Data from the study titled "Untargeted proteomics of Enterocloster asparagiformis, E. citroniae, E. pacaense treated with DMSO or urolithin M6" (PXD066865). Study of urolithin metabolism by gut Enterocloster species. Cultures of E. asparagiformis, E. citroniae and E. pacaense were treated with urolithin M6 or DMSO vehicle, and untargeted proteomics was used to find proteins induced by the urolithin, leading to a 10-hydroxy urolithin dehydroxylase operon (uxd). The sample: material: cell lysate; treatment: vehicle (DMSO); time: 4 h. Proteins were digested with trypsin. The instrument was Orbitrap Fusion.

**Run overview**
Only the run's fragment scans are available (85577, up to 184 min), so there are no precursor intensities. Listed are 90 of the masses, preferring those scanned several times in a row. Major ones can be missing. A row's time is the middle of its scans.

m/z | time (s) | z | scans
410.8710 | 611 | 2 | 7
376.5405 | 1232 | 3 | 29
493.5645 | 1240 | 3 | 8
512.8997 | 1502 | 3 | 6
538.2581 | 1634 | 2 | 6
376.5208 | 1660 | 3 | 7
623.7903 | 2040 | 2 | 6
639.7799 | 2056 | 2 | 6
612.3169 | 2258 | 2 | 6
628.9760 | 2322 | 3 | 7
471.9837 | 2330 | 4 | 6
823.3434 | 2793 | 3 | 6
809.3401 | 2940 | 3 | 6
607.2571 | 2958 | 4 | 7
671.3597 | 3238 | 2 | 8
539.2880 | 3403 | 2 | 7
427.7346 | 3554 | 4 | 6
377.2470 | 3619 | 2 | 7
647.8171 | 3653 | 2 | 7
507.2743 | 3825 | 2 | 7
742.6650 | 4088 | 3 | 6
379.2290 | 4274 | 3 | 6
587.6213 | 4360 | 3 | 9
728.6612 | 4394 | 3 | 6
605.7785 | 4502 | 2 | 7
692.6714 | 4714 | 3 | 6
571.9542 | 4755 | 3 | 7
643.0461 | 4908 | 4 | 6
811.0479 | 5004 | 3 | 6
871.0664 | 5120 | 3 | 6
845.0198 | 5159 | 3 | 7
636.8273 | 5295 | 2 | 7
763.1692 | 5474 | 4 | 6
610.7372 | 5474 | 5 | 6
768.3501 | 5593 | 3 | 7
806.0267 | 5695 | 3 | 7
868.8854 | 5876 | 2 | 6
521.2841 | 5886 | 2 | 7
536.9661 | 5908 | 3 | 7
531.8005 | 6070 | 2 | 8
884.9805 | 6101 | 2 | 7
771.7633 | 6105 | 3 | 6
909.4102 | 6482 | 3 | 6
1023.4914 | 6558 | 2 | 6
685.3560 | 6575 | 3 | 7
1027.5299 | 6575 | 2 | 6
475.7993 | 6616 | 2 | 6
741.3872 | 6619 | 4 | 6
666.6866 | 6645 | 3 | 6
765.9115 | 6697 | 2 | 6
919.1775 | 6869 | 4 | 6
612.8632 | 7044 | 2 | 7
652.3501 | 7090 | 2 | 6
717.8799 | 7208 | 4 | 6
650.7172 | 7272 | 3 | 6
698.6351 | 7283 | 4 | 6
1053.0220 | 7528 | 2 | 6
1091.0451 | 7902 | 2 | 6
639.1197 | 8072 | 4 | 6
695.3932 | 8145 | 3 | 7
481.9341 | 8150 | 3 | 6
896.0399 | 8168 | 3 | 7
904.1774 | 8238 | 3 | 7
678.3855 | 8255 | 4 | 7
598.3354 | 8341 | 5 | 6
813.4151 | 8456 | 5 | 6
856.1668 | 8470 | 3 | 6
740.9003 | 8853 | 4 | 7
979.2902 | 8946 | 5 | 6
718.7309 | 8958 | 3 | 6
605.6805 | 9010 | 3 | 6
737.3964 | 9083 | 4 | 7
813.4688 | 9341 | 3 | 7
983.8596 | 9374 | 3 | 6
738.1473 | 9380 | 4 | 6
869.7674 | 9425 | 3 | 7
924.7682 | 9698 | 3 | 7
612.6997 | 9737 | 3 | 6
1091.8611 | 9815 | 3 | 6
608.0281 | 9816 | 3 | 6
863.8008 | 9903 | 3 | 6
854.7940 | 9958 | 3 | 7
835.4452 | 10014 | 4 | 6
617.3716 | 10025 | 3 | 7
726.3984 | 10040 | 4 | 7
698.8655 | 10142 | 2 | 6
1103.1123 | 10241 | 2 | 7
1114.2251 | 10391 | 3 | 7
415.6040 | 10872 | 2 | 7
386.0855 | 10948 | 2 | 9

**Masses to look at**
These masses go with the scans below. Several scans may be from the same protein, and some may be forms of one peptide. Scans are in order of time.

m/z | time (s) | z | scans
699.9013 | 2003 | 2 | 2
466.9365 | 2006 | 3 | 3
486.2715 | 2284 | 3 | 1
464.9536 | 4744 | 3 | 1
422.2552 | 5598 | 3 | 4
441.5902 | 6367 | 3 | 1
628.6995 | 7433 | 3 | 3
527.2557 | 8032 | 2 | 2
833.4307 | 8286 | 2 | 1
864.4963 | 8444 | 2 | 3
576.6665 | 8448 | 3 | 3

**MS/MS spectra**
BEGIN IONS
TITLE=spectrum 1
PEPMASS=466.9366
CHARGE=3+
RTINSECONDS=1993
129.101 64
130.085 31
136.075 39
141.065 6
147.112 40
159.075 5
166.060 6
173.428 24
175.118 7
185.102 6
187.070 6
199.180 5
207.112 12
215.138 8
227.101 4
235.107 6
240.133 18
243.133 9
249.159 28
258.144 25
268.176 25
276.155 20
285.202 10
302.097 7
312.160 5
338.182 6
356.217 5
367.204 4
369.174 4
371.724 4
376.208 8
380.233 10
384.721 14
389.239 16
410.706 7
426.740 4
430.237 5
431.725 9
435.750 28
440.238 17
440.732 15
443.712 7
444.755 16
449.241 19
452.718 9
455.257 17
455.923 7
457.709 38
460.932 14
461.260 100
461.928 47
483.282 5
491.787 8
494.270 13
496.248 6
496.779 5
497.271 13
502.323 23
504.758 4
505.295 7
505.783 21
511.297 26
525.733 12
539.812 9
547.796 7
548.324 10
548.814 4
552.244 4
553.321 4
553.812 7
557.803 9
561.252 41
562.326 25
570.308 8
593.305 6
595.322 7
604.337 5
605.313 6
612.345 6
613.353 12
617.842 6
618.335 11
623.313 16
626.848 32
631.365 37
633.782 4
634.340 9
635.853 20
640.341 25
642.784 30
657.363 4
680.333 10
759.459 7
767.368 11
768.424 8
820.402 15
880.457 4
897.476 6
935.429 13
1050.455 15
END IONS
Peptide call: KRPEEKELLEK
Est. probability: 99%
Competing matches: none in contention
Protein: Aminoglycoside phosphotransferase domain-containing protein (CLOSTASPAR_00705, C0CUL3, [Clostridium] asparagiforme)
What each peak is: 461.260: prec-NH3(3+), 129.101: y1-H2O, 147.112: y1, 631.365: y5, 626.848: b10(2+), 130.085: y1-NH3, 435.750: y7-H2O(2+), 511.297: b4, 562.326: b9(2+), 268.176: b2-NH3, 640.341: b5, 258.144: y2-H2O, 502.323: y4, 505.783: b8(2+), 276.155: y2, 635.853: y10(2+), 449.241: b7(2+), 440.238: b7-H2O(2+), 444.755: y7(2+), 389.239: y3, 623.313: b5-NH3, 440.732: b7-NH3(2+), 460.932: prec-H2O(3+), 384.721: b6(2+), 494.270: b4-NH3, 497.271: b8-NH3(2+), 613.353: y5-H2O, 618.335: b10-NH3(2+), 380.233: y6(2+), 285.202: b2, 557.803: y9(2+), 243.133: EL internal, 376.208: b6-NH3(2+), 215.138: EL-CO internal, 553.812: b9-NH3(2+), 759.459: y6, 612.345: a5, 617.842: b10-H2O(2+), 897.476: b7, 312.160: b5-NH3(2+), 496.779: b8-H2O(2+), 356.217: ELL internal, 227.101: PE internal, 371.724: y6-NH3(2+), 553.321: b9-H2O(2+), 880.457: b7-NH3

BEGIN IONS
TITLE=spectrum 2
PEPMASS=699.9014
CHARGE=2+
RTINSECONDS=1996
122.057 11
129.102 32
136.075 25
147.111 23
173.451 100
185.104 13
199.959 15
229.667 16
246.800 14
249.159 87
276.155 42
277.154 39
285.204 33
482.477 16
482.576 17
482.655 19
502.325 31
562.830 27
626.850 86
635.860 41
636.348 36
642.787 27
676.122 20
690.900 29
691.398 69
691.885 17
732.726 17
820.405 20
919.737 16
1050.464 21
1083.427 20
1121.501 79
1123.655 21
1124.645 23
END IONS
The same neutral mass as scan 1, in a different charge state and at about the same time. Shared peaks include that scan's b2, b10(2+), y1, y2, y4 and y10(2+).
Peptide call: KRPEEKELLEK
Est. probability: 98%
Competing matches: none in contention
Protein: Aminoglycoside phosphotransferase domain-containing protein (CLOSTASPAR_00705, C0CUL3, [Clostridium] asparagiforme)
What each peak is: 626.850: b10(2+), 691.398: prec-NH3(2+), 276.155: y2, 635.860: y10(2+), 285.204: b2, 129.102: y1-H2O, 502.325: y4, 690.900: prec-H2O(2+), 147.111: y1, 1123.655: b9

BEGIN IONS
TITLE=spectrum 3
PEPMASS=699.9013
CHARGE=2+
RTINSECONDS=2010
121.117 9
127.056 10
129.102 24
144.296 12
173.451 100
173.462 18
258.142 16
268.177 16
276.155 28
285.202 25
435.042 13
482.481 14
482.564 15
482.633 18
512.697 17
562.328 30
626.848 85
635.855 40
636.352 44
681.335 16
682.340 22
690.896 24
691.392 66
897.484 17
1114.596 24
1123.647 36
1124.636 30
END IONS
Same neutral mass as scan 1, at another charge and at about the same time. Shared peaks include that scan's b2, b7, b9(2+), b10(2+), y2 and y10(2+).
Peptide call: KRPEEKELLEK
Est. probability: 99%
Competing matches: none in contention
Protein: Aminoglycoside phosphotransferase domain-containing protein (CLOSTASPAR_00705, C0CUL3, [Clostridium] asparagiforme)
What each peak is: 626.848: b10(2+), 691.392: prec-NH3(2+), 636.352: y10(2+)+i, 635.855: y10(2+), 1123.647: b9, 562.328: b9(2+), 276.155: y2, 285.202: b2, 1114.596: y9, 690.896: prec-H2O(2+), 129.102: y1-H2O, 897.484: b7, 258.142: y2-H2O, 268.177: b2-NH3

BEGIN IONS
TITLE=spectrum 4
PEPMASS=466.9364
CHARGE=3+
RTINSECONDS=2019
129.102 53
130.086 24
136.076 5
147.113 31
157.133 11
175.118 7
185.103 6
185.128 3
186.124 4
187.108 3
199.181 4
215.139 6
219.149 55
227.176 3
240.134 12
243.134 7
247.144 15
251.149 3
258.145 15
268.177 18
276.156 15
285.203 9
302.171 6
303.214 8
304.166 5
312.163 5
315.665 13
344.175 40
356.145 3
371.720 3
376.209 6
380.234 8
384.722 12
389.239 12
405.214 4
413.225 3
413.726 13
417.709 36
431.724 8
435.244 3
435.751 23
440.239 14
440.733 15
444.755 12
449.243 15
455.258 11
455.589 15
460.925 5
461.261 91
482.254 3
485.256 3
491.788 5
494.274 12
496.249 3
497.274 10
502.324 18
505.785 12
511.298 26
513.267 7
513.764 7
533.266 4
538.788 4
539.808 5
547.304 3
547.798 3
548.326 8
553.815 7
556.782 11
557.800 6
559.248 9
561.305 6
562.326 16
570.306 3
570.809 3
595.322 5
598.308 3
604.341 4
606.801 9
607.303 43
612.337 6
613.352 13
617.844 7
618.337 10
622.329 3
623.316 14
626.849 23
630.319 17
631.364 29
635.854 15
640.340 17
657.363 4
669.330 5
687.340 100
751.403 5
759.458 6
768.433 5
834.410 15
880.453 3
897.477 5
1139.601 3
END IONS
Same precursor as scan 1 and at about the same time. Shared peaks include that scan's y3, y4, y5, y6, y6(2+), y7(2+), y9(2+) and y10(2+).
Peptide call: KRPEEKELLEK
Est. probability: 99%
Competing matches: none in contention
Protein: Aminoglycoside phosphotransferase domain-containing protein (CLOSTASPAR_00705, C0CUL3, [Clostridium] asparagiforme)
What each peak is: 461.261: prec-NH3(3+), 129.102: y1-H2O, 147.113: y1, 631.364: y5, 511.298: b4, 130.086: y1-NH3, 626.849: b10(2+), 435.751: y7-H2O(2+), 268.177: b2-NH3, 502.324: y4, 640.340: b5, 562.326: b9(2+), 440.733: b7-NH3(2+), 247.144: b4-H2O(2+), 635.854: y10(2+), 258.145: y2-H2O, 449.243: b7(2+), 276.156: y2, 440.239: b7-H2O(2+), 623.316: b5-NH3, 613.352: y5-H2O, 494.274: b4-NH3, 389.239: y3, 505.785: b8(2+), 384.722: b6(2+), 444.755: y7(2+), 618.337: b10-NH3(2+), 497.274: b8-NH3(2+), 285.203: b2, 380.234: y6(2+), 243.134: EL internal, 617.844: b10-H2O(2+), 553.815: b9-NH3(2+), 759.458: y6, 215.139: EL-CO internal, 557.800: y9(2+), 376.209: b6-NH3(2+), 312.163: b5-NH3(2+), 768.433: b6, 897.477: b7, 751.403: b6-NH3, 199.181: LL-CO internal, 371.720: y6-NH3(2+), 622.329: b5-H2O, 227.176: LL internal, 356.145: PEE internal, 880.453: b7-NH3

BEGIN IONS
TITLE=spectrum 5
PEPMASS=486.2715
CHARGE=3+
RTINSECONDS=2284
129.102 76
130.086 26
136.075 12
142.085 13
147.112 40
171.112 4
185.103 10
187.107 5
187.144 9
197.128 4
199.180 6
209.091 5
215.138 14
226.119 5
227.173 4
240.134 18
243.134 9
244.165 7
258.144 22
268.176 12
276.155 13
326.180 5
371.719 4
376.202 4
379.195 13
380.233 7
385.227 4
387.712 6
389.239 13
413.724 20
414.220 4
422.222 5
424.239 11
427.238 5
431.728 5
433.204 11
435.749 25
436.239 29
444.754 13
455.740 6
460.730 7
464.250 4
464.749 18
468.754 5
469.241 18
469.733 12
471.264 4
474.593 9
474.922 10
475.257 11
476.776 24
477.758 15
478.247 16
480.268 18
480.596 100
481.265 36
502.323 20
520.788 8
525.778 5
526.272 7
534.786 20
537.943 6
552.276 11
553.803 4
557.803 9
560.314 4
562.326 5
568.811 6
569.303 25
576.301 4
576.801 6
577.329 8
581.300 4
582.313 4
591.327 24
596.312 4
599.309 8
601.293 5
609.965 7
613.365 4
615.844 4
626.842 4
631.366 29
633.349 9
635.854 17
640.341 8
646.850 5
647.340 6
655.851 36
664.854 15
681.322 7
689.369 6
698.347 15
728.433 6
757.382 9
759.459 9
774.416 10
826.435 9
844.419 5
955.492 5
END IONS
Against scan 2, the neutral mass is about 58.00 Da heavier. Recurring here: that scan's y1, y2, y4 and y10(2+). Shifted by that mass, divided by the ion's charge: scan 2's b10(2+) to 655.851.
Peptide call: K[Carboxymethyl]RPEEKELLEK
Est. probability: 75%
Competing matches: none in contention
Protein: Aminoglycoside phosphotransferase domain-containing protein (CLOSTASPAR_00705, C0CUL3, [Clostridium] asparagiforme), if the peptide is right
What each peak is: 480.596: prec-NH3(3+), 129.102: y1-H2O, 147.112: y1, 655.851: b10(2+), 436.239: y7-NH3(2+), 631.366: y5, 130.086: y1-NH3, 569.303: b4, 435.749: y7-H2O(2+), 591.327: b9(2+), 258.144: y2-H2O, 413.724: b6(2+), 534.786: b8(2+), 502.323: y4, 480.268: prec-H2O(3+), 469.241: b7-H2O(2+), 635.854: y10(2+), 478.247: b7(2+), 698.347: b5, 215.138: EL-CO internal, 389.239: y3, 276.155: y2, 444.754: y7(2+), 469.733: b7-NH3(2+), 552.276: b4-NH3, 424.239: y10(3+), 759.459: y6, 826.435: b6, 557.803: y9(2+), 243.134: EL internal, 681.322: b5-NH3, 526.272: b8-NH3(2+), 380.233: y6(2+), 199.180: LL-CO internal, 647.340: b10-NH3(2+), 955.492: b7, 326.180: b2-NH3, 646.850: b10-H2O(2+), 525.778: b8-H2O(2+), 371.719: y6-NH3(2+), 227.173: LL internal, 626.842: y10-H2O(2+)

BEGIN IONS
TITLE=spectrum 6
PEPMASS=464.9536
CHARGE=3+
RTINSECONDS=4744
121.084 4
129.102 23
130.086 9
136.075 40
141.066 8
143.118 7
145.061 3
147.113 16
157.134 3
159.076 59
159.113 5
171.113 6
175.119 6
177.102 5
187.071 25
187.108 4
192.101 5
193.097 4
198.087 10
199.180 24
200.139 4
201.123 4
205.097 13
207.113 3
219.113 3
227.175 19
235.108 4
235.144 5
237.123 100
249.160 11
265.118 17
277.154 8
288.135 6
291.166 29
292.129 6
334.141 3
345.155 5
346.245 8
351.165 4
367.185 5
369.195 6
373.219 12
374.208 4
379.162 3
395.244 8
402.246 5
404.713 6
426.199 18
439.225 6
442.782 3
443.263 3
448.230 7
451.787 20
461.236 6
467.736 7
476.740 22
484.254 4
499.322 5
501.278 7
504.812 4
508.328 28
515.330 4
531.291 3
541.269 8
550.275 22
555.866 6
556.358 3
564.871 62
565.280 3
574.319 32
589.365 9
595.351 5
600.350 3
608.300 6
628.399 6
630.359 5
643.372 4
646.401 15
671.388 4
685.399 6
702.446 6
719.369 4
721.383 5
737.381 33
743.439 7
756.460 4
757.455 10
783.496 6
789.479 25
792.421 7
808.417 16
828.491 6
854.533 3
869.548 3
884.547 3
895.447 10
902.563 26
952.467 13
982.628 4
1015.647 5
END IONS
Peptide call: TYLLLSLKDAKK
Est. probability: 99%
Competing matches: none in contention
Protein: Aminoglycoside phosphotransferase domain-containing protein (CLOSTASPAR_00705, C0CUL3, [Clostridium] asparagiforme)
What each peak is: 237.123: a2, 564.871: y10(2+), 136.075: Y immonium, 508.328: y9(2+), 902.563: y8, 789.479: y7, 129.102: y1-H2O, 451.787: y8(2+), 265.118: b2, 147.113: y1, 646.401: y11(2+), 130.086: y1-NH3, 589.365: y5, 346.245: y3, 395.244: y7(2+), 702.446: y6, 555.866: y10-H2O(2+), 1015.647: y9, 499.322: y9-H2O(2+), 443.263: y4-H2O, 442.782: y8-H2O(2+), 884.547: y8-H2O, 556.358: y10-NH3(2+)

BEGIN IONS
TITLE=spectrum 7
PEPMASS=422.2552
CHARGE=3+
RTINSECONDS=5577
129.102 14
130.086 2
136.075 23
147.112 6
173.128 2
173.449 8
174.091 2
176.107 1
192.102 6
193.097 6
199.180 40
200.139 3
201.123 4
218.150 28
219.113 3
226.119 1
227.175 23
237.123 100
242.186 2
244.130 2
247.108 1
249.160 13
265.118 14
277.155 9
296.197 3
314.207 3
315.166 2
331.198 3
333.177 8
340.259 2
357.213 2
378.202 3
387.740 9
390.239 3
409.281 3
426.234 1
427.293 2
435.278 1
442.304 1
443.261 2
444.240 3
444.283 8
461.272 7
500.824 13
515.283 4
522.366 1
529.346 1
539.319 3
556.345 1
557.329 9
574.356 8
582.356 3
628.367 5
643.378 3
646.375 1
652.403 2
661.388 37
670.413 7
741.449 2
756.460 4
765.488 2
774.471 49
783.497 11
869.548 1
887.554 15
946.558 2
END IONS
Compared with scan 6, the neutral mass is about 128.10 Da lighter. The peaks in common include scan 6's b2 and y1. Shifted by that mass, divided by the ion's charge: scan 6's y3 to 218.150 (y2 here), y5 to 461.272 (y4 here), y6 to 574.356 (y5 here), y7 to 661.388 (y6 here), y7(2+) to 331.198 (y6(2+) here).
Peptide call: TYLLLSLKDAK
Est. probability: 99%
Competing matches: none in contention
Protein: Aminoglycoside phosphotransferase domain-containing protein (CLOSTASPAR_00705, C0CUL3, [Clostridium] asparagiforme)
What each peak is: 237.123: a2, 774.471: y7, 199.180: LL-CO internal, 661.388: y6, 218.150: y2, 227.175: LL internal, 136.075: Y immonium, 887.554: y8, 265.118: b2, 129.102: y1-H2O, 500.824: y9(2+), 249.160: YL-CO internal, 277.155: YL internal, 387.740: y7(2+), 557.329: y5-NH3, 574.356: y5, 444.283: y8(2+), 333.177: y3, 461.272: y4, 147.112: y1, 756.460: y7-H2O, 201.123: y2-NH3, 378.202: b3, 296.197: LLS-H2O internal, 390.239: YLL internal, 200.139: y2-H2O, 643.378: y6-H2O, 582.356: y10(2+), 331.198: y6(2+), 314.207: LLS internal, 130.086: y1-NH3, 242.186: LK internal, 427.293: LLLS internal, 357.213: LKD internal, 340.259: LLL internal, 443.261: y4-H2O, 244.130: KD internal, 315.166: y3-H2O, 442.304: LSLK internal, 869.548: y8-H2O, 247.108: b2-H2O, 435.278: y8-H2O(2+), 556.345: y5-H2O

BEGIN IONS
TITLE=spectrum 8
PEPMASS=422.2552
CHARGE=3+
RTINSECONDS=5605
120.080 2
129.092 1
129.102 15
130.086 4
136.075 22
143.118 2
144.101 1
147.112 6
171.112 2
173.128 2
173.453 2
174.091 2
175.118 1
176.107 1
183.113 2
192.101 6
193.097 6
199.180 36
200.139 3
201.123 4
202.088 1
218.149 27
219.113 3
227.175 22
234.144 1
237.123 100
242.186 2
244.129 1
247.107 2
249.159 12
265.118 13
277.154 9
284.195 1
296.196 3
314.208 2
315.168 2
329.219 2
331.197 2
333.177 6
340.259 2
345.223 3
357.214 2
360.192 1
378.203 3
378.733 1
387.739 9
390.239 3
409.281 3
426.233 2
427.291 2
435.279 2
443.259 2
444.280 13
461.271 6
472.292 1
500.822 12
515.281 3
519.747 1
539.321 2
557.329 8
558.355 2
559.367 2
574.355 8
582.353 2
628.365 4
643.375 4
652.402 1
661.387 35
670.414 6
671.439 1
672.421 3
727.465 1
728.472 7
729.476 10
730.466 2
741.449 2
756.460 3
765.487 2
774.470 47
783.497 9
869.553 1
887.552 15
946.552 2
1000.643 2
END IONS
The same precursor as scan 7 and at about the same time. The peaks in common include scan 7's y6, y6(2+), y7, y7(2+), y8, y8(2+), y9(2+) and y10(2+).
Peptide call: TYLLLSLKDAK
Est. probability: 99%
Competing matches: none in contention
Protein: Aminoglycoside phosphotransferase domain-containing protein (CLOSTASPAR_00705, C0CUL3, [Clostridium] asparagiforme)
What each peak is: 237.123: a2, 774.470: y7, 199.180: LL-CO internal, 661.387: y6, 218.149: y2, 136.075: Y immonium, 227.175: LL internal, 887.552: y8, 129.102: y1-H2O, 265.118: b2, 444.280: y8(2+), 500.822: y9(2+), 249.159: YL-CO internal, 277.154: YL internal, 387.739: y7(2+), 557.329: y5-NH3, 574.355: y5, 333.177: y3, 147.112: y1, 461.271: y4, 201.123: y2-NH3, 643.375: y6-H2O, 130.086: y1-NH3, 390.239: YLL internal, 200.139: y2-H2O, 756.460: y7-H2O, 378.203: b3, 296.196: LLS-H2O internal, 242.186: LK internal, 582.353: y10(2+), 314.208: LLS internal, 435.279: y8-H2O(2+), 357.214: LKD internal, 340.259: LLL internal, 331.197: y6(2+), 247.107: b2-H2O, 315.168: y3-H2O, 427.291: LLLS internal, 443.259: y4-H2O, 329.219: SLK internal, 1000.643: y9, 244.129: KD internal, 378.733: y7-H2O(2+), 360.192: b3-H2O

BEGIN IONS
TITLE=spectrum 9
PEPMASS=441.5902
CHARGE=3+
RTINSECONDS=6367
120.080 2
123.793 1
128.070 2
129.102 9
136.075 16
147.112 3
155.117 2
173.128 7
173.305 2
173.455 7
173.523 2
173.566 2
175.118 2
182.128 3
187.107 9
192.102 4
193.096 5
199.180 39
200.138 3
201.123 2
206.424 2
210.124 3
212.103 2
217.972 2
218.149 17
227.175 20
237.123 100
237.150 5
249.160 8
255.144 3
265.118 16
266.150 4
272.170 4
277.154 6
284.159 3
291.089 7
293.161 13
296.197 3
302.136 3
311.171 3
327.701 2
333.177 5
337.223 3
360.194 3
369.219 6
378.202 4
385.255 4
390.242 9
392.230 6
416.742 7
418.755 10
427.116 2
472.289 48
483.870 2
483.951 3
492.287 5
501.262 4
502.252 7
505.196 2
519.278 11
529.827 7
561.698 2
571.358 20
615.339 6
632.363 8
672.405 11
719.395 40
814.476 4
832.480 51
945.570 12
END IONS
Against scan 7, the neutral mass is about 58.00 Da heavier. Shared peaks include that scan's b2, b3, y1, y2 and y3. Shifted by that mass, divided by the ion's charge: scan 7's y4 to 519.278, y5 to 632.363, y6 to 719.395, y7 to 832.480, y7(2+) to 416.742.
Peptide call: TYLLLSLK[Carboxymethyl]DAK
Est. probability: 75%
Competing matches: none in contention
Protein: Aminoglycoside phosphotransferase domain-containing protein (CLOSTASPAR_00705, C0CUL3, [Clostridium] asparagiforme), if the peptide is right
What each peak is: 237.123: a2, 832.480: y7, 719.395: y6, 199.180: LL-CO internal, 227.175: LL internal, 218.149: y2, 265.118: b2, 136.075: Y immonium, 945.570: y8, 519.278: y4, 390.242: YLL internal, 129.102: y1-H2O, 249.160: YL-CO internal, 632.363: y5, 416.742: y7(2+), 502.252: y4-NH3, 529.827: y9(2+), 277.154: YL internal, 615.339: y5-NH3, 333.177: y3, 814.476: y7-H2O, 501.262: y4-H2O, 378.202: b3, 302.136: K[Carboxymethyl]D internal, 200.138: y2-H2O, 147.112: y1, 201.123: y2-NH3

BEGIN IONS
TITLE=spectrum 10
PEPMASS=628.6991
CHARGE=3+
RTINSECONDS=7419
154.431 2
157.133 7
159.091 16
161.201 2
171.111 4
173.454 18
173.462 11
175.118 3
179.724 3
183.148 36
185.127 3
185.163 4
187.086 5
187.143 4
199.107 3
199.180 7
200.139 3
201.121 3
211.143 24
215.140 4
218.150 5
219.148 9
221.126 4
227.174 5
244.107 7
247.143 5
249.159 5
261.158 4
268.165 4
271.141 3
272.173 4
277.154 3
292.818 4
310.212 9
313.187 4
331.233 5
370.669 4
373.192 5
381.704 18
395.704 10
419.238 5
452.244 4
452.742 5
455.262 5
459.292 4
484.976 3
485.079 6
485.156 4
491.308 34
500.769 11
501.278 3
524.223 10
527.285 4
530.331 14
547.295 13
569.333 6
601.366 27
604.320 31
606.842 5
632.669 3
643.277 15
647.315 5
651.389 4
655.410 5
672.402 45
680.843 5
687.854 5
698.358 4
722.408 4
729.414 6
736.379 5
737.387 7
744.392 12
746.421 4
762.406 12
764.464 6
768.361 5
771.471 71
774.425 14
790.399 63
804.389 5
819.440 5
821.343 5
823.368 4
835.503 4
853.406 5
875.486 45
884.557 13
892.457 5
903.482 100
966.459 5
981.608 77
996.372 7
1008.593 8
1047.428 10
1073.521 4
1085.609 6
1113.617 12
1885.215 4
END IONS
Peptide call: RYVQGWLPIVAAAQLAK
Est. probability: 99%
Competing matches: none in contention
Protein: Aminoglycoside phosphotransferase domain-containing protein (CLOSTASPAR_00705, C0CUL3, [Clostridium] asparagiforme)
What each peak is: 903.482: b7, 981.608: y10, 771.471: y8, 790.399: b6, 875.486: a7, 672.402: y7, 183.148: LP-CO internal, 491.308: y10(2+), 604.320: b5, 601.366: y6, 211.143: LP internal, 159.091: W immonium, 530.331: y5, 547.295: b4, 884.557: y9, 1113.617: b9, 762.406: a6, 500.769: b8(2+), 395.704: b6(2+), 310.212: PIV internal, 244.107: GW internal, 157.133: LA-CO internal, 218.150: y2, 331.233: y3, 419.238: b3, 606.842: b10(2+), 459.292: y4, 171.111: VA internal, 452.244: b7(2+), 313.187: AQL internal, 201.121: y2-NH3, 271.141: AAQ internal, 185.127: LA internal, 200.139: y2-H2O

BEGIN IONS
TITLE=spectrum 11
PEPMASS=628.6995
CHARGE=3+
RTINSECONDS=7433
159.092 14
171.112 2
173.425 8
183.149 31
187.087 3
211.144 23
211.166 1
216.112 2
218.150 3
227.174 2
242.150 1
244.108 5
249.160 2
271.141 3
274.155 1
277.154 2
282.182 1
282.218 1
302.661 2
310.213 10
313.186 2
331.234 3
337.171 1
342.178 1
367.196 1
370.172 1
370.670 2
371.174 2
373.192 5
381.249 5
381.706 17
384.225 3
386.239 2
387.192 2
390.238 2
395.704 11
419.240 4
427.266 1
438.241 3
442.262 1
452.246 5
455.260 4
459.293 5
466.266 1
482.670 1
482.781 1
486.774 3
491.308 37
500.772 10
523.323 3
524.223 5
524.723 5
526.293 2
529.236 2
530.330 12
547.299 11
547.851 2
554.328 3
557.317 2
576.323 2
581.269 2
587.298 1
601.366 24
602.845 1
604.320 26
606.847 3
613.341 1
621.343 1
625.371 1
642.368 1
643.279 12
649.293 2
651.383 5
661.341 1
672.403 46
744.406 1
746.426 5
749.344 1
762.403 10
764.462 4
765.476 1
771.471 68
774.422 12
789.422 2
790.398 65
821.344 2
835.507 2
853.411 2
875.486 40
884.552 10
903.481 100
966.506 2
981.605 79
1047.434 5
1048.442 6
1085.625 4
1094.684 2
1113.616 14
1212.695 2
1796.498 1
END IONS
The same precursor as scan 10 and at about the same time. The peaks in common include scan 10's y4, y5, y6, y7, y8, y9, y10 and y10(2+).
Peptide call: RYVQGWLPIVAAAQLAK
Est. probability: 99%
Competing matches: none in contention
Protein: Aminoglycoside phosphotransferase domain-containing protein (CLOSTASPAR_00705, C0CUL3, [Clostridium] asparagiforme)
What each peak is: 903.481: b7, 981.605: y10, 771.471: y8, 790.398: b6, 672.403: y7, 875.486: a7, 491.308: y10(2+), 183.149: LP-CO internal, 604.320: b5, 601.366: y6, 211.144: LP internal, 1113.616: b9, 159.092: W immonium, 530.330: y5, 547.299: b4, 395.704: b6(2+), 884.552: y9, 500.772: b8(2+), 310.213: PIV internal, 762.403: a6, 452.246: b7(2+), 244.108: GW internal, 459.293: y4, 381.249: PIVA internal, 1085.625: a9, 419.240: b3, 331.234: y3, 384.225: AAQL internal, 523.323: PIVAAA internal, 218.150: y2, 271.141: AAQ internal, 606.847: b10(2+), 1094.684: y11, 387.192: b6-NH3(2+), 557.317: b9(2+), 216.112: GW-CO internal, 386.239: y8(2+), 313.186: AQL internal, 547.851: y11(2+), 171.112: VA internal, 1212.695: b10, 302.661: b5(2+), 576.323: a5, 342.178: AAAQ internal, 642.368: b11(2+), 587.298: b5-NH3, 442.262: y4-NH3, 242.150: QL internal, 274.155: b4(2+)

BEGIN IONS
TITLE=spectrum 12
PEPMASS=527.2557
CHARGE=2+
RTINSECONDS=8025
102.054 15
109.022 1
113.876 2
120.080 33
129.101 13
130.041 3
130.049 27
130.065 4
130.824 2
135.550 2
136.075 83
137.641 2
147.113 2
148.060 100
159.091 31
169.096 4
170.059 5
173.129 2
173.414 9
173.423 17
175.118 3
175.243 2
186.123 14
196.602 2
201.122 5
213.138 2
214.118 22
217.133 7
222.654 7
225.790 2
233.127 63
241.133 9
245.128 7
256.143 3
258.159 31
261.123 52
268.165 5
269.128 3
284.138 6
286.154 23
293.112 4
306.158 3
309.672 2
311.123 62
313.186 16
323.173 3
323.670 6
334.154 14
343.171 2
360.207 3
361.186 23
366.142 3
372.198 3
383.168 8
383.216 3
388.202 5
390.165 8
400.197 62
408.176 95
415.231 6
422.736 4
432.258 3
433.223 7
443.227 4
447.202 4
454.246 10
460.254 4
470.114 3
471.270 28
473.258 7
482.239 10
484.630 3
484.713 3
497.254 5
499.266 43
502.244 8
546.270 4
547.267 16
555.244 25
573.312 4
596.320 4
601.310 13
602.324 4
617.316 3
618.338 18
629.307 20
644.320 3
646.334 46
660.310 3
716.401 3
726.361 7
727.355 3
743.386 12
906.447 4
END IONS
Peptide call: WVNVFPYE
Est. probability: 99%
Competing matches: none in contention
Protein: Aminoglycoside phosphotransferase domain-containing protein (CLOSTASPAR_00705, C0CUL3, [Clostridium] asparagiforme)
What each peak is: 148.060: y1, 408.176: y3, 136.075: Y immonium, 233.127: PY-CO internal, 400.197: b3, 311.123: y2, 261.123: PY internal, 646.334: b5, 499.266: b4, 120.080: F immonium, 258.159: a2, 159.091: W immonium, 471.270: a4, 130.049: y1-H2O, 555.244: y4, 286.154: b2, 361.186: NVF internal, 214.118: VN internal, 629.307: b5-NH3, 618.338: a5, 313.186: VNV internal, 102.054: E immonium, 186.123: VN-CO internal, 743.386: b6, 482.239: b4-NH3, 383.168: b3-NH3, 390.165: y3-H2O, 726.361: b6-NH3, 217.133: FP-CO internal, 245.128: FP internal, 906.447: b7, 460.254: VNVF internal, 293.112: y2-H2O, 372.198: a3

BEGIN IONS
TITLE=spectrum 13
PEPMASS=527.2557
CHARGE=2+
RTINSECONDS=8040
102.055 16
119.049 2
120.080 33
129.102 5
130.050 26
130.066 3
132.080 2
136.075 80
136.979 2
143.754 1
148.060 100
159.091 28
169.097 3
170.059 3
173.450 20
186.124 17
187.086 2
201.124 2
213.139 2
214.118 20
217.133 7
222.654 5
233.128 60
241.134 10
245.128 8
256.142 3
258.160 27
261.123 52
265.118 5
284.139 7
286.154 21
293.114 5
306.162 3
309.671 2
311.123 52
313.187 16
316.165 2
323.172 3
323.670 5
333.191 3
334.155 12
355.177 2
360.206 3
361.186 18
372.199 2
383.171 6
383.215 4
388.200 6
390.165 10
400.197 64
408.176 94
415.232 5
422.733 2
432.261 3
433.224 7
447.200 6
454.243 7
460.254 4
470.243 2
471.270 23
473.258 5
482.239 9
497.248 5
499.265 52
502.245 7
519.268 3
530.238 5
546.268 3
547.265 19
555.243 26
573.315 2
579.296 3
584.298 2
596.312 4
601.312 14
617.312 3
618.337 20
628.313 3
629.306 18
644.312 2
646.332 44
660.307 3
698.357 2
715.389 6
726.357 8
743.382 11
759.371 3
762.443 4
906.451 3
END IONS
The same precursor as scan 12 and at about the same time. Shared peaks include that scan's b4, b5, b6, b7, y1, y2, y3 and y4.
Peptide call: WVNVFPYE
Est. probability: 99%
Competing matches: none in contention
Protein: Aminoglycoside phosphotransferase domain-containing protein (CLOSTASPAR_00705, C0CUL3, [Clostridium] asparagiforme)
What each peak is: 148.060: y1, 408.176: y3, 136.075: Y immonium, 400.197: b3, 233.128: PY-CO internal, 261.123: PY internal, 311.123: y2, 499.265: b4, 646.332: b5, 120.080: F immonium, 159.091: W immonium, 258.160: a2, 555.243: y4, 130.050: y1-H2O, 471.270: a4, 286.154: b2, 214.118: VN internal, 618.337: a5, 361.186: NVF internal, 629.306: b5-NH3, 186.124: VN-CO internal, 313.187: VNV internal, 102.055: E immonium, 743.382: b6, 390.165: y3-H2O, 482.239: b4-NH3, 245.128: FP internal, 726.357: b6-NH3, 217.133: FP-CO internal, 715.389: a6, 383.171: b3-NH3, 293.114: y2-H2O, 460.254: VNVF internal, 906.451: b7, 372.199: a3

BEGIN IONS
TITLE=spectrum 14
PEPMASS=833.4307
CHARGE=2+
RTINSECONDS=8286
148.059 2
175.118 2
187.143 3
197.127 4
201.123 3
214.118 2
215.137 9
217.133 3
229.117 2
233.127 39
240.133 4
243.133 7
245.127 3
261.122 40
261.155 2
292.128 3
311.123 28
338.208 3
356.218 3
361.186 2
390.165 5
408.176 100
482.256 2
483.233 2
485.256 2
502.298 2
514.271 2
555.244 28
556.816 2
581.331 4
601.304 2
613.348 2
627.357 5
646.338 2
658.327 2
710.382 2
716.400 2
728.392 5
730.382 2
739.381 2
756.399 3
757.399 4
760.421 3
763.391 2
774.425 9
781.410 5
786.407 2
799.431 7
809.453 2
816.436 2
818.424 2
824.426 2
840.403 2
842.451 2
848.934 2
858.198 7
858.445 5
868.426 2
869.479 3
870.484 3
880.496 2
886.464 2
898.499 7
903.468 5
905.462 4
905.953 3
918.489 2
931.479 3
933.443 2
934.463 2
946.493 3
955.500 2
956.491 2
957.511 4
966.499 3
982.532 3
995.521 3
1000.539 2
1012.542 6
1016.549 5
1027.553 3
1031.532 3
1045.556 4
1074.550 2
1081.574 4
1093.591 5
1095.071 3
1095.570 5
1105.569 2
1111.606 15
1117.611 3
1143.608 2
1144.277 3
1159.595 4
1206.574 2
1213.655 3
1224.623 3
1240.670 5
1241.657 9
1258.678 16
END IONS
Against scan 12, this peptide measures about 612.35 Da heavier. The peaks in common include scan 12's y1, y2, y3 and y4. Shifted by that mass: that scan's b2 to 898.499 (b7 here), b3 to 1012.542 (b8 here), b4 to 1111.606 (b9 here), b5 to 1258.678 (b10 here).
Peptide call: ELLEKWVNVFPYE
Est. probability: 99%
Competing matches: none in contention
Protein: Aminoglycoside phosphotransferase domain-containing protein (CLOSTASPAR_00705, C0CUL3, [Clostridium] asparagiforme)
What each peak is: 408.176: y3, 261.122: PY internal, 233.127: PY-CO internal, 555.244: y4, 311.123: y2, 1258.678: b10, 1111.606: b9, 215.137: a2, 1241.657: b10-NH3, 243.133: b2, 898.499: b7, 799.431: b6, 1012.542: b8, 781.410: b6-H2O, 1240.670: b10-H2O, 1093.591: b9-H2O, 390.165: y3-H2O, 217.133: FP-CO internal, 245.127: FP internal, 338.208: b3-H2O, 995.521: b8-NH3, 356.218: b3, 880.496: b7-H2O, 361.186: NVF internal, 214.118: VN internal, 613.348: b5, 148.059: y1, 485.256: b4, 824.426: prec-H2O(2+)

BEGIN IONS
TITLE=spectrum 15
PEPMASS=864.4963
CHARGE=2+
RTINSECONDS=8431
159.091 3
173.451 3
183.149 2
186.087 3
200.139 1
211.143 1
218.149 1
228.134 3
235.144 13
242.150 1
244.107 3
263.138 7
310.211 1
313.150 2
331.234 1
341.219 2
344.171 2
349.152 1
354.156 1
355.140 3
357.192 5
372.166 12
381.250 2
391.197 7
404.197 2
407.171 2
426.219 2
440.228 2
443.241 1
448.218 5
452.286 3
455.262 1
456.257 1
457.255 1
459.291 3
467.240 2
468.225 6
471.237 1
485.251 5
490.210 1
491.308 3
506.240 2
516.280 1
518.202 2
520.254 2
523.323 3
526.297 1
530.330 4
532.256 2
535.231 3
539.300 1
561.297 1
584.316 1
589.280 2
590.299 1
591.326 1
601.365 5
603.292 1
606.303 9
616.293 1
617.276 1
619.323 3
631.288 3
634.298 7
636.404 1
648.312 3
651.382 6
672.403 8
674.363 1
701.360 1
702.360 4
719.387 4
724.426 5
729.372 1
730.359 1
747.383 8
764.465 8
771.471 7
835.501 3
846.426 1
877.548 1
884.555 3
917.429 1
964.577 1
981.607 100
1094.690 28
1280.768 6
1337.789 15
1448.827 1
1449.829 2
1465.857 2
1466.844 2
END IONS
Compared with scan 10, the neutral mass is about 156.10 Da lighter. Shared peaks include that scan's y4, y5, y6, y7, y8, y9, y10 and y10(2+). Moved by the same mass: that scan's b3 to 263.138 (b2 here), b4 to 391.197 (b3 here), b5 to 448.218 (b4 here), b6 to 634.298 (b5 here), b7 to 747.383 (b6 here).
Peptide call: YVQGWLPIVAAAQLAK
Est. probability: 99%
Competing matches: none in contention
Protein: Aminoglycoside phosphotransferase domain-containing protein (CLOSTASPAR_00705, C0CUL3, [Clostridium] asparagiforme)
What each peak is: 981.607: y10, 1094.690: y11, 1337.789: y13, 235.144: a2, 372.166: QGW internal, 606.303: a5, 672.403: y7, 747.383: b6, 634.298: b5, 263.138: b2, 771.471: y8, 391.197: b3, 1280.768: y12, 448.218: b4, 601.365: y6, 357.192: GWL internal, 485.251: QGWL internal, 719.387: a6, 530.330: y5, 159.091: W immonium, 244.107: GW internal, 459.291: y4, 491.308: y10(2+), 523.323: PIVAAA internal, 228.134: VQ internal, 884.555: y9, 452.286: PIVAA internal, 186.087: QG internal, 381.250: PIVA internal, 1465.857: y14, 1449.829: y14-NH3+i, 183.149: LP-CO internal, 310.211: PIV internal, 211.143: LP internal, 1448.827: y14-NH3, 730.359: b6-NH3, 200.139: y2-H2O, 729.372: b6-H2O, 616.293: b5-H2O, 218.149: y2, 242.150: QL internal, 331.234: y3, 964.577: y10-NH3, 471.237: VQGW internal, 617.276: b5-NH3

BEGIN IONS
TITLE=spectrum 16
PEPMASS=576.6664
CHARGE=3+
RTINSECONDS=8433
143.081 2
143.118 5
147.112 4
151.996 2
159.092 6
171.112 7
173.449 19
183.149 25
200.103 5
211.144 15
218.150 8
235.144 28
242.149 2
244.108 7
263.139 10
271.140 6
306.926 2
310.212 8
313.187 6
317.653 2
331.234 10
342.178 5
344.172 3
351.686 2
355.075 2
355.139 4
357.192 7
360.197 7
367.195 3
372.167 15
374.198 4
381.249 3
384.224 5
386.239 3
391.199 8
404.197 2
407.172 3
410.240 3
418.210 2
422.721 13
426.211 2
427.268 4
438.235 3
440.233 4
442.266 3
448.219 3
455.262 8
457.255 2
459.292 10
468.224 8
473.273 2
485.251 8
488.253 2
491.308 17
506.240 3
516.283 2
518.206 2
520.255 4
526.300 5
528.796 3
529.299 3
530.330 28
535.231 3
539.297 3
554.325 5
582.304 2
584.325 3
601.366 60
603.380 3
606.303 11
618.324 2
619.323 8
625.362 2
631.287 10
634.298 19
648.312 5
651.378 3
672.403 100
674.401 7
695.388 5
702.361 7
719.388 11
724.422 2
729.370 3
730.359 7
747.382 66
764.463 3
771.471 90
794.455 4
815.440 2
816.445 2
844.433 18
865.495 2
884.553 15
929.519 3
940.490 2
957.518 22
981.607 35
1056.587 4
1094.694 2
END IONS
Same neutral mass as scan 15, in a different charge state and at about the same time. Recurring here: scan 15's y5, y6, y7, y8, y9, y10, y10(2+) and y11.
Peptide call: YVQGWLPIVAAAQLAK
Est. probability: 99%
Competing matches: none in contention
Protein: Aminoglycoside phosphotransferase domain-containing protein (CLOSTASPAR_00705, C0CUL3, [Clostridium] asparagiforme)
What each peak is: 672.403: y7, 771.471: y8, 747.382: b6, 601.366: y6, 981.607: y10, 530.330: y5, 235.144: a2, 183.149: LP-CO internal, 957.518: b8, 634.298: b5, 844.433: b7, 491.308: y10(2+), 211.144: LP internal, 372.167: QGW internal, 884.553: y9, 719.388: a6, 606.303: a5, 263.139: b2, 459.292: y4, 331.234: y3, 310.212: PIV internal, 485.251: QGWL internal, 218.150: y2, 391.199: b3, 244.108: GW internal, 357.192: GWL internal, 171.112: VA internal, 730.359: b6-NH3, 271.140: AAQ internal, 313.187: AQL internal, 159.092: W immonium, 200.103: AQ internal, 384.224: AAQL internal, 342.178: AAAQ internal, 143.118: VA-CO internal, 147.112: y1, 1056.587: b9, 448.219: b4, 729.370: b6-H2O, 442.266: y4-NH3, 929.519: a8, 381.249: PIVA internal, 386.239: y8(2+), 242.149: QL internal, 143.081: AA internal, 940.490: b8-NH3, 816.445: a7, 1094.694: y11

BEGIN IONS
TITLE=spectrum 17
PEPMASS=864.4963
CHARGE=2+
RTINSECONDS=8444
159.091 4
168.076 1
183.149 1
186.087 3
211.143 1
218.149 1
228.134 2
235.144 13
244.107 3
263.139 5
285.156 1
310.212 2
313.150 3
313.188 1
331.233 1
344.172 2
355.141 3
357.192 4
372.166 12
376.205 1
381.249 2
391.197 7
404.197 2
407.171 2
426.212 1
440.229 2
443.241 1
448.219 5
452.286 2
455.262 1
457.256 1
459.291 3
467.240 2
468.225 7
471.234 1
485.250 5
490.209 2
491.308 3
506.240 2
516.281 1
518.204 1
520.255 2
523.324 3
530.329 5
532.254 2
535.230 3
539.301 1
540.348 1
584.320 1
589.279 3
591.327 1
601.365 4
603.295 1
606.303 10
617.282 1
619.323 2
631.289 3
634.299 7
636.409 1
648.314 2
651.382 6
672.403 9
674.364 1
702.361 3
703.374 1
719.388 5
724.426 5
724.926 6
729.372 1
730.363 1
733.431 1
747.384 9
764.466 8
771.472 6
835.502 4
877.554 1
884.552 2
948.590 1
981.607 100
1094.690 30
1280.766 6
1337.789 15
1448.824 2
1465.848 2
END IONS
Same precursor as scan 15 and at about the same time. The peaks in common include scan 15's y8, y9, y10, y10(2+), y11, y12, y13 and y14.
Peptide call: YVQGWLPIVAAAQLAK
Est. probability: 99%
Competing matches: none in contention
Protein: Aminoglycoside phosphotransferase domain-containing protein (CLOSTASPAR_00705, C0CUL3, [Clostridium] asparagiforme)
What each peak is: 981.607: y10, 1094.690: y11, 1337.789: y13, 235.144: a2, 372.166: QGW internal, 606.303: a5, 747.384: b6, 672.403: y7, 634.299: b5, 391.197: b3, 1280.766: y12, 771.472: y8, 263.139: b2, 448.219: b4, 719.388: a6, 530.329: y5, 485.250: QGWL internal, 357.192: GWL internal, 159.091: W immonium, 601.365: y6, 523.324: PIVAAA internal, 244.107: GW internal, 459.291: y4, 186.087: QG internal, 491.308: y10(2+), 452.286: PIVAA internal, 1465.848: y14, 884.552: y9, 228.134: VQ internal, 381.249: PIVA internal, 310.212: PIV internal, 1448.824: y14-NH3, 729.372: b6-H2O, 183.149: LP-CO internal, 218.149: y2, 211.143: LP internal, 331.233: y3, 471.234: VQGW internal, 285.156: VQG internal, 313.188: AQL internal, 733.431: y14(2+)

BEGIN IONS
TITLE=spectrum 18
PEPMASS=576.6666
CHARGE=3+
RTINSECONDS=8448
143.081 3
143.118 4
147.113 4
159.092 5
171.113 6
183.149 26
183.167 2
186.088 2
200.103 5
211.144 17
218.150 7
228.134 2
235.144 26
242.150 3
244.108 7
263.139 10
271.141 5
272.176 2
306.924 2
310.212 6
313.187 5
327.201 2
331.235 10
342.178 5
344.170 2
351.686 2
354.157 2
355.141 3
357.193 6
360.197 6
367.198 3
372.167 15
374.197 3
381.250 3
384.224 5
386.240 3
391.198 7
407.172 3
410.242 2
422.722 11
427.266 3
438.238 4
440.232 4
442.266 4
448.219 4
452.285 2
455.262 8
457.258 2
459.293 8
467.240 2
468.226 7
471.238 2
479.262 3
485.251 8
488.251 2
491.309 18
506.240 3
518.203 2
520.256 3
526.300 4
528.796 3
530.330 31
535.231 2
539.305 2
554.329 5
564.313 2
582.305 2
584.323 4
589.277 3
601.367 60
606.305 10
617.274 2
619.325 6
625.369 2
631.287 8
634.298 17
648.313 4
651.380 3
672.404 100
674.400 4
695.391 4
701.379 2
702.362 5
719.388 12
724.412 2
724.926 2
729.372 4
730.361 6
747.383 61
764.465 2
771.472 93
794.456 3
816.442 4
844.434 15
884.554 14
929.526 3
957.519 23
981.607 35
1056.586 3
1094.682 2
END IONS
Same neutral mass as scan 15, at another charge and at about the same time. Recurring here: scan 15's y4, y5, y6, y7, y8, y9, y10 and y10(2+).
Peptide call: YVQGWLPIVAAAQLAK
Est. probability: 99%
Competing matches: none in contention
Protein: Aminoglycoside phosphotransferase domain-containing protein (CLOSTASPAR_00705, C0CUL3, [Clostridium] asparagiforme)
What each peak is: 672.404: y7, 771.472: y8, 747.383: b6, 601.367: y6, 981.607: y10, 530.330: y5, 235.144: a2, 183.149: LP-CO internal, 957.519: b8, 491.309: y10(2+), 634.298: b5, 211.144: LP internal, 372.167: QGW internal, 844.434: b7, 884.554: y9, 719.388: a6, 331.235: y3, 263.139: b2, 606.305: a5, 485.251: QGWL internal, 459.293: y4, 391.198: b3, 218.150: y2, 244.108: GW internal, 730.361: b6-NH3, 310.212: PIV internal, 171.113: VA internal, 357.193: GWL internal, 200.103: AQ internal, 271.141: AAQ internal, 342.178: AAAQ internal, 159.092: W immonium, 384.224: AAQL internal, 313.187: AQL internal, 143.118: VA-CO internal, 448.219: b4, 729.372: b6-H2O, 816.442: a7, 147.113: y1, 442.266: y4-NH3, 381.250: PIVA internal, 386.240: y8(2+), 242.150: QL internal, 929.526: a8, 143.081: AA internal, 1056.586: b9, 471.238: VQGW internal, 228.134: VQ internal, 452.285: PIVAA internal, 186.088: QG internal, 617.274: b5-NH3

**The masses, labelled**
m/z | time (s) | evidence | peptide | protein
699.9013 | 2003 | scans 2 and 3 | KRPEEKELLEK | Aminoglycoside phosphotransferase domain-containing protein (C0CUL3)
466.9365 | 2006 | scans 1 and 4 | KRPEEKELLEK | Aminoglycoside phosphotransferase domain-containing protein (C0CUL3)
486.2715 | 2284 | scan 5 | K[Carboxymethyl]RPEEKELLEK (uncertain) | Aminoglycoside phosphotransferase domain-containing protein (C0CUL3), if the peptide is right
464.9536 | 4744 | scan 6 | TYLLLSLKDAKK | Aminoglycoside phosphotransferase domain-containing protein (C0CUL3)
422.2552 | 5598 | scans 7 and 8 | TYLLLSLKDAK | Aminoglycoside phosphotransferase domain-containing protein (C0CUL3)
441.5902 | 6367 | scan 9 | TYLLLSLK[Carboxymethyl]DAK (uncertain) | Aminoglycoside phosphotransferase domain-containing protein (C0CUL3), if the peptide is right
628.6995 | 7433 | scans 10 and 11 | RYVQGWLPIVAAAQLAK | Aminoglycoside phosphotransferase domain-containing protein (C0CUL3)
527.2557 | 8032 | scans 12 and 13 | WVNVFPYE | Aminoglycoside phosphotransferase domain-containing protein (C0CUL3)
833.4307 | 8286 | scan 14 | ELLEKWVNVFPYE | Aminoglycoside phosphotransferase domain-containing protein (C0CUL3)
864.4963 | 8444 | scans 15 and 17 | YVQGWLPIVAAAQLAK | Aminoglycoside phosphotransferase domain-containing protein (C0CUL3)
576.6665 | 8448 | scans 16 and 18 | YVQGWLPIVAAAQLAK | Aminoglycoside phosphotransferase domain-containing protein (C0CUL3)

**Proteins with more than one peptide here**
- Scans 1, 2, 3, 4, 6, 7, 8, 10, 11, 12, 13, 14, 15, 16, 17 and 18: 7 peptides of Aminoglycoside phosphotransferase domain-containing protein (CLOSTASPAR_00705, C0CUL3, [Clostridium] asparagiforme). These scans cover residues 186-197 and 214-249 of its 249 residues. Scans 5 and 9 may belong here too.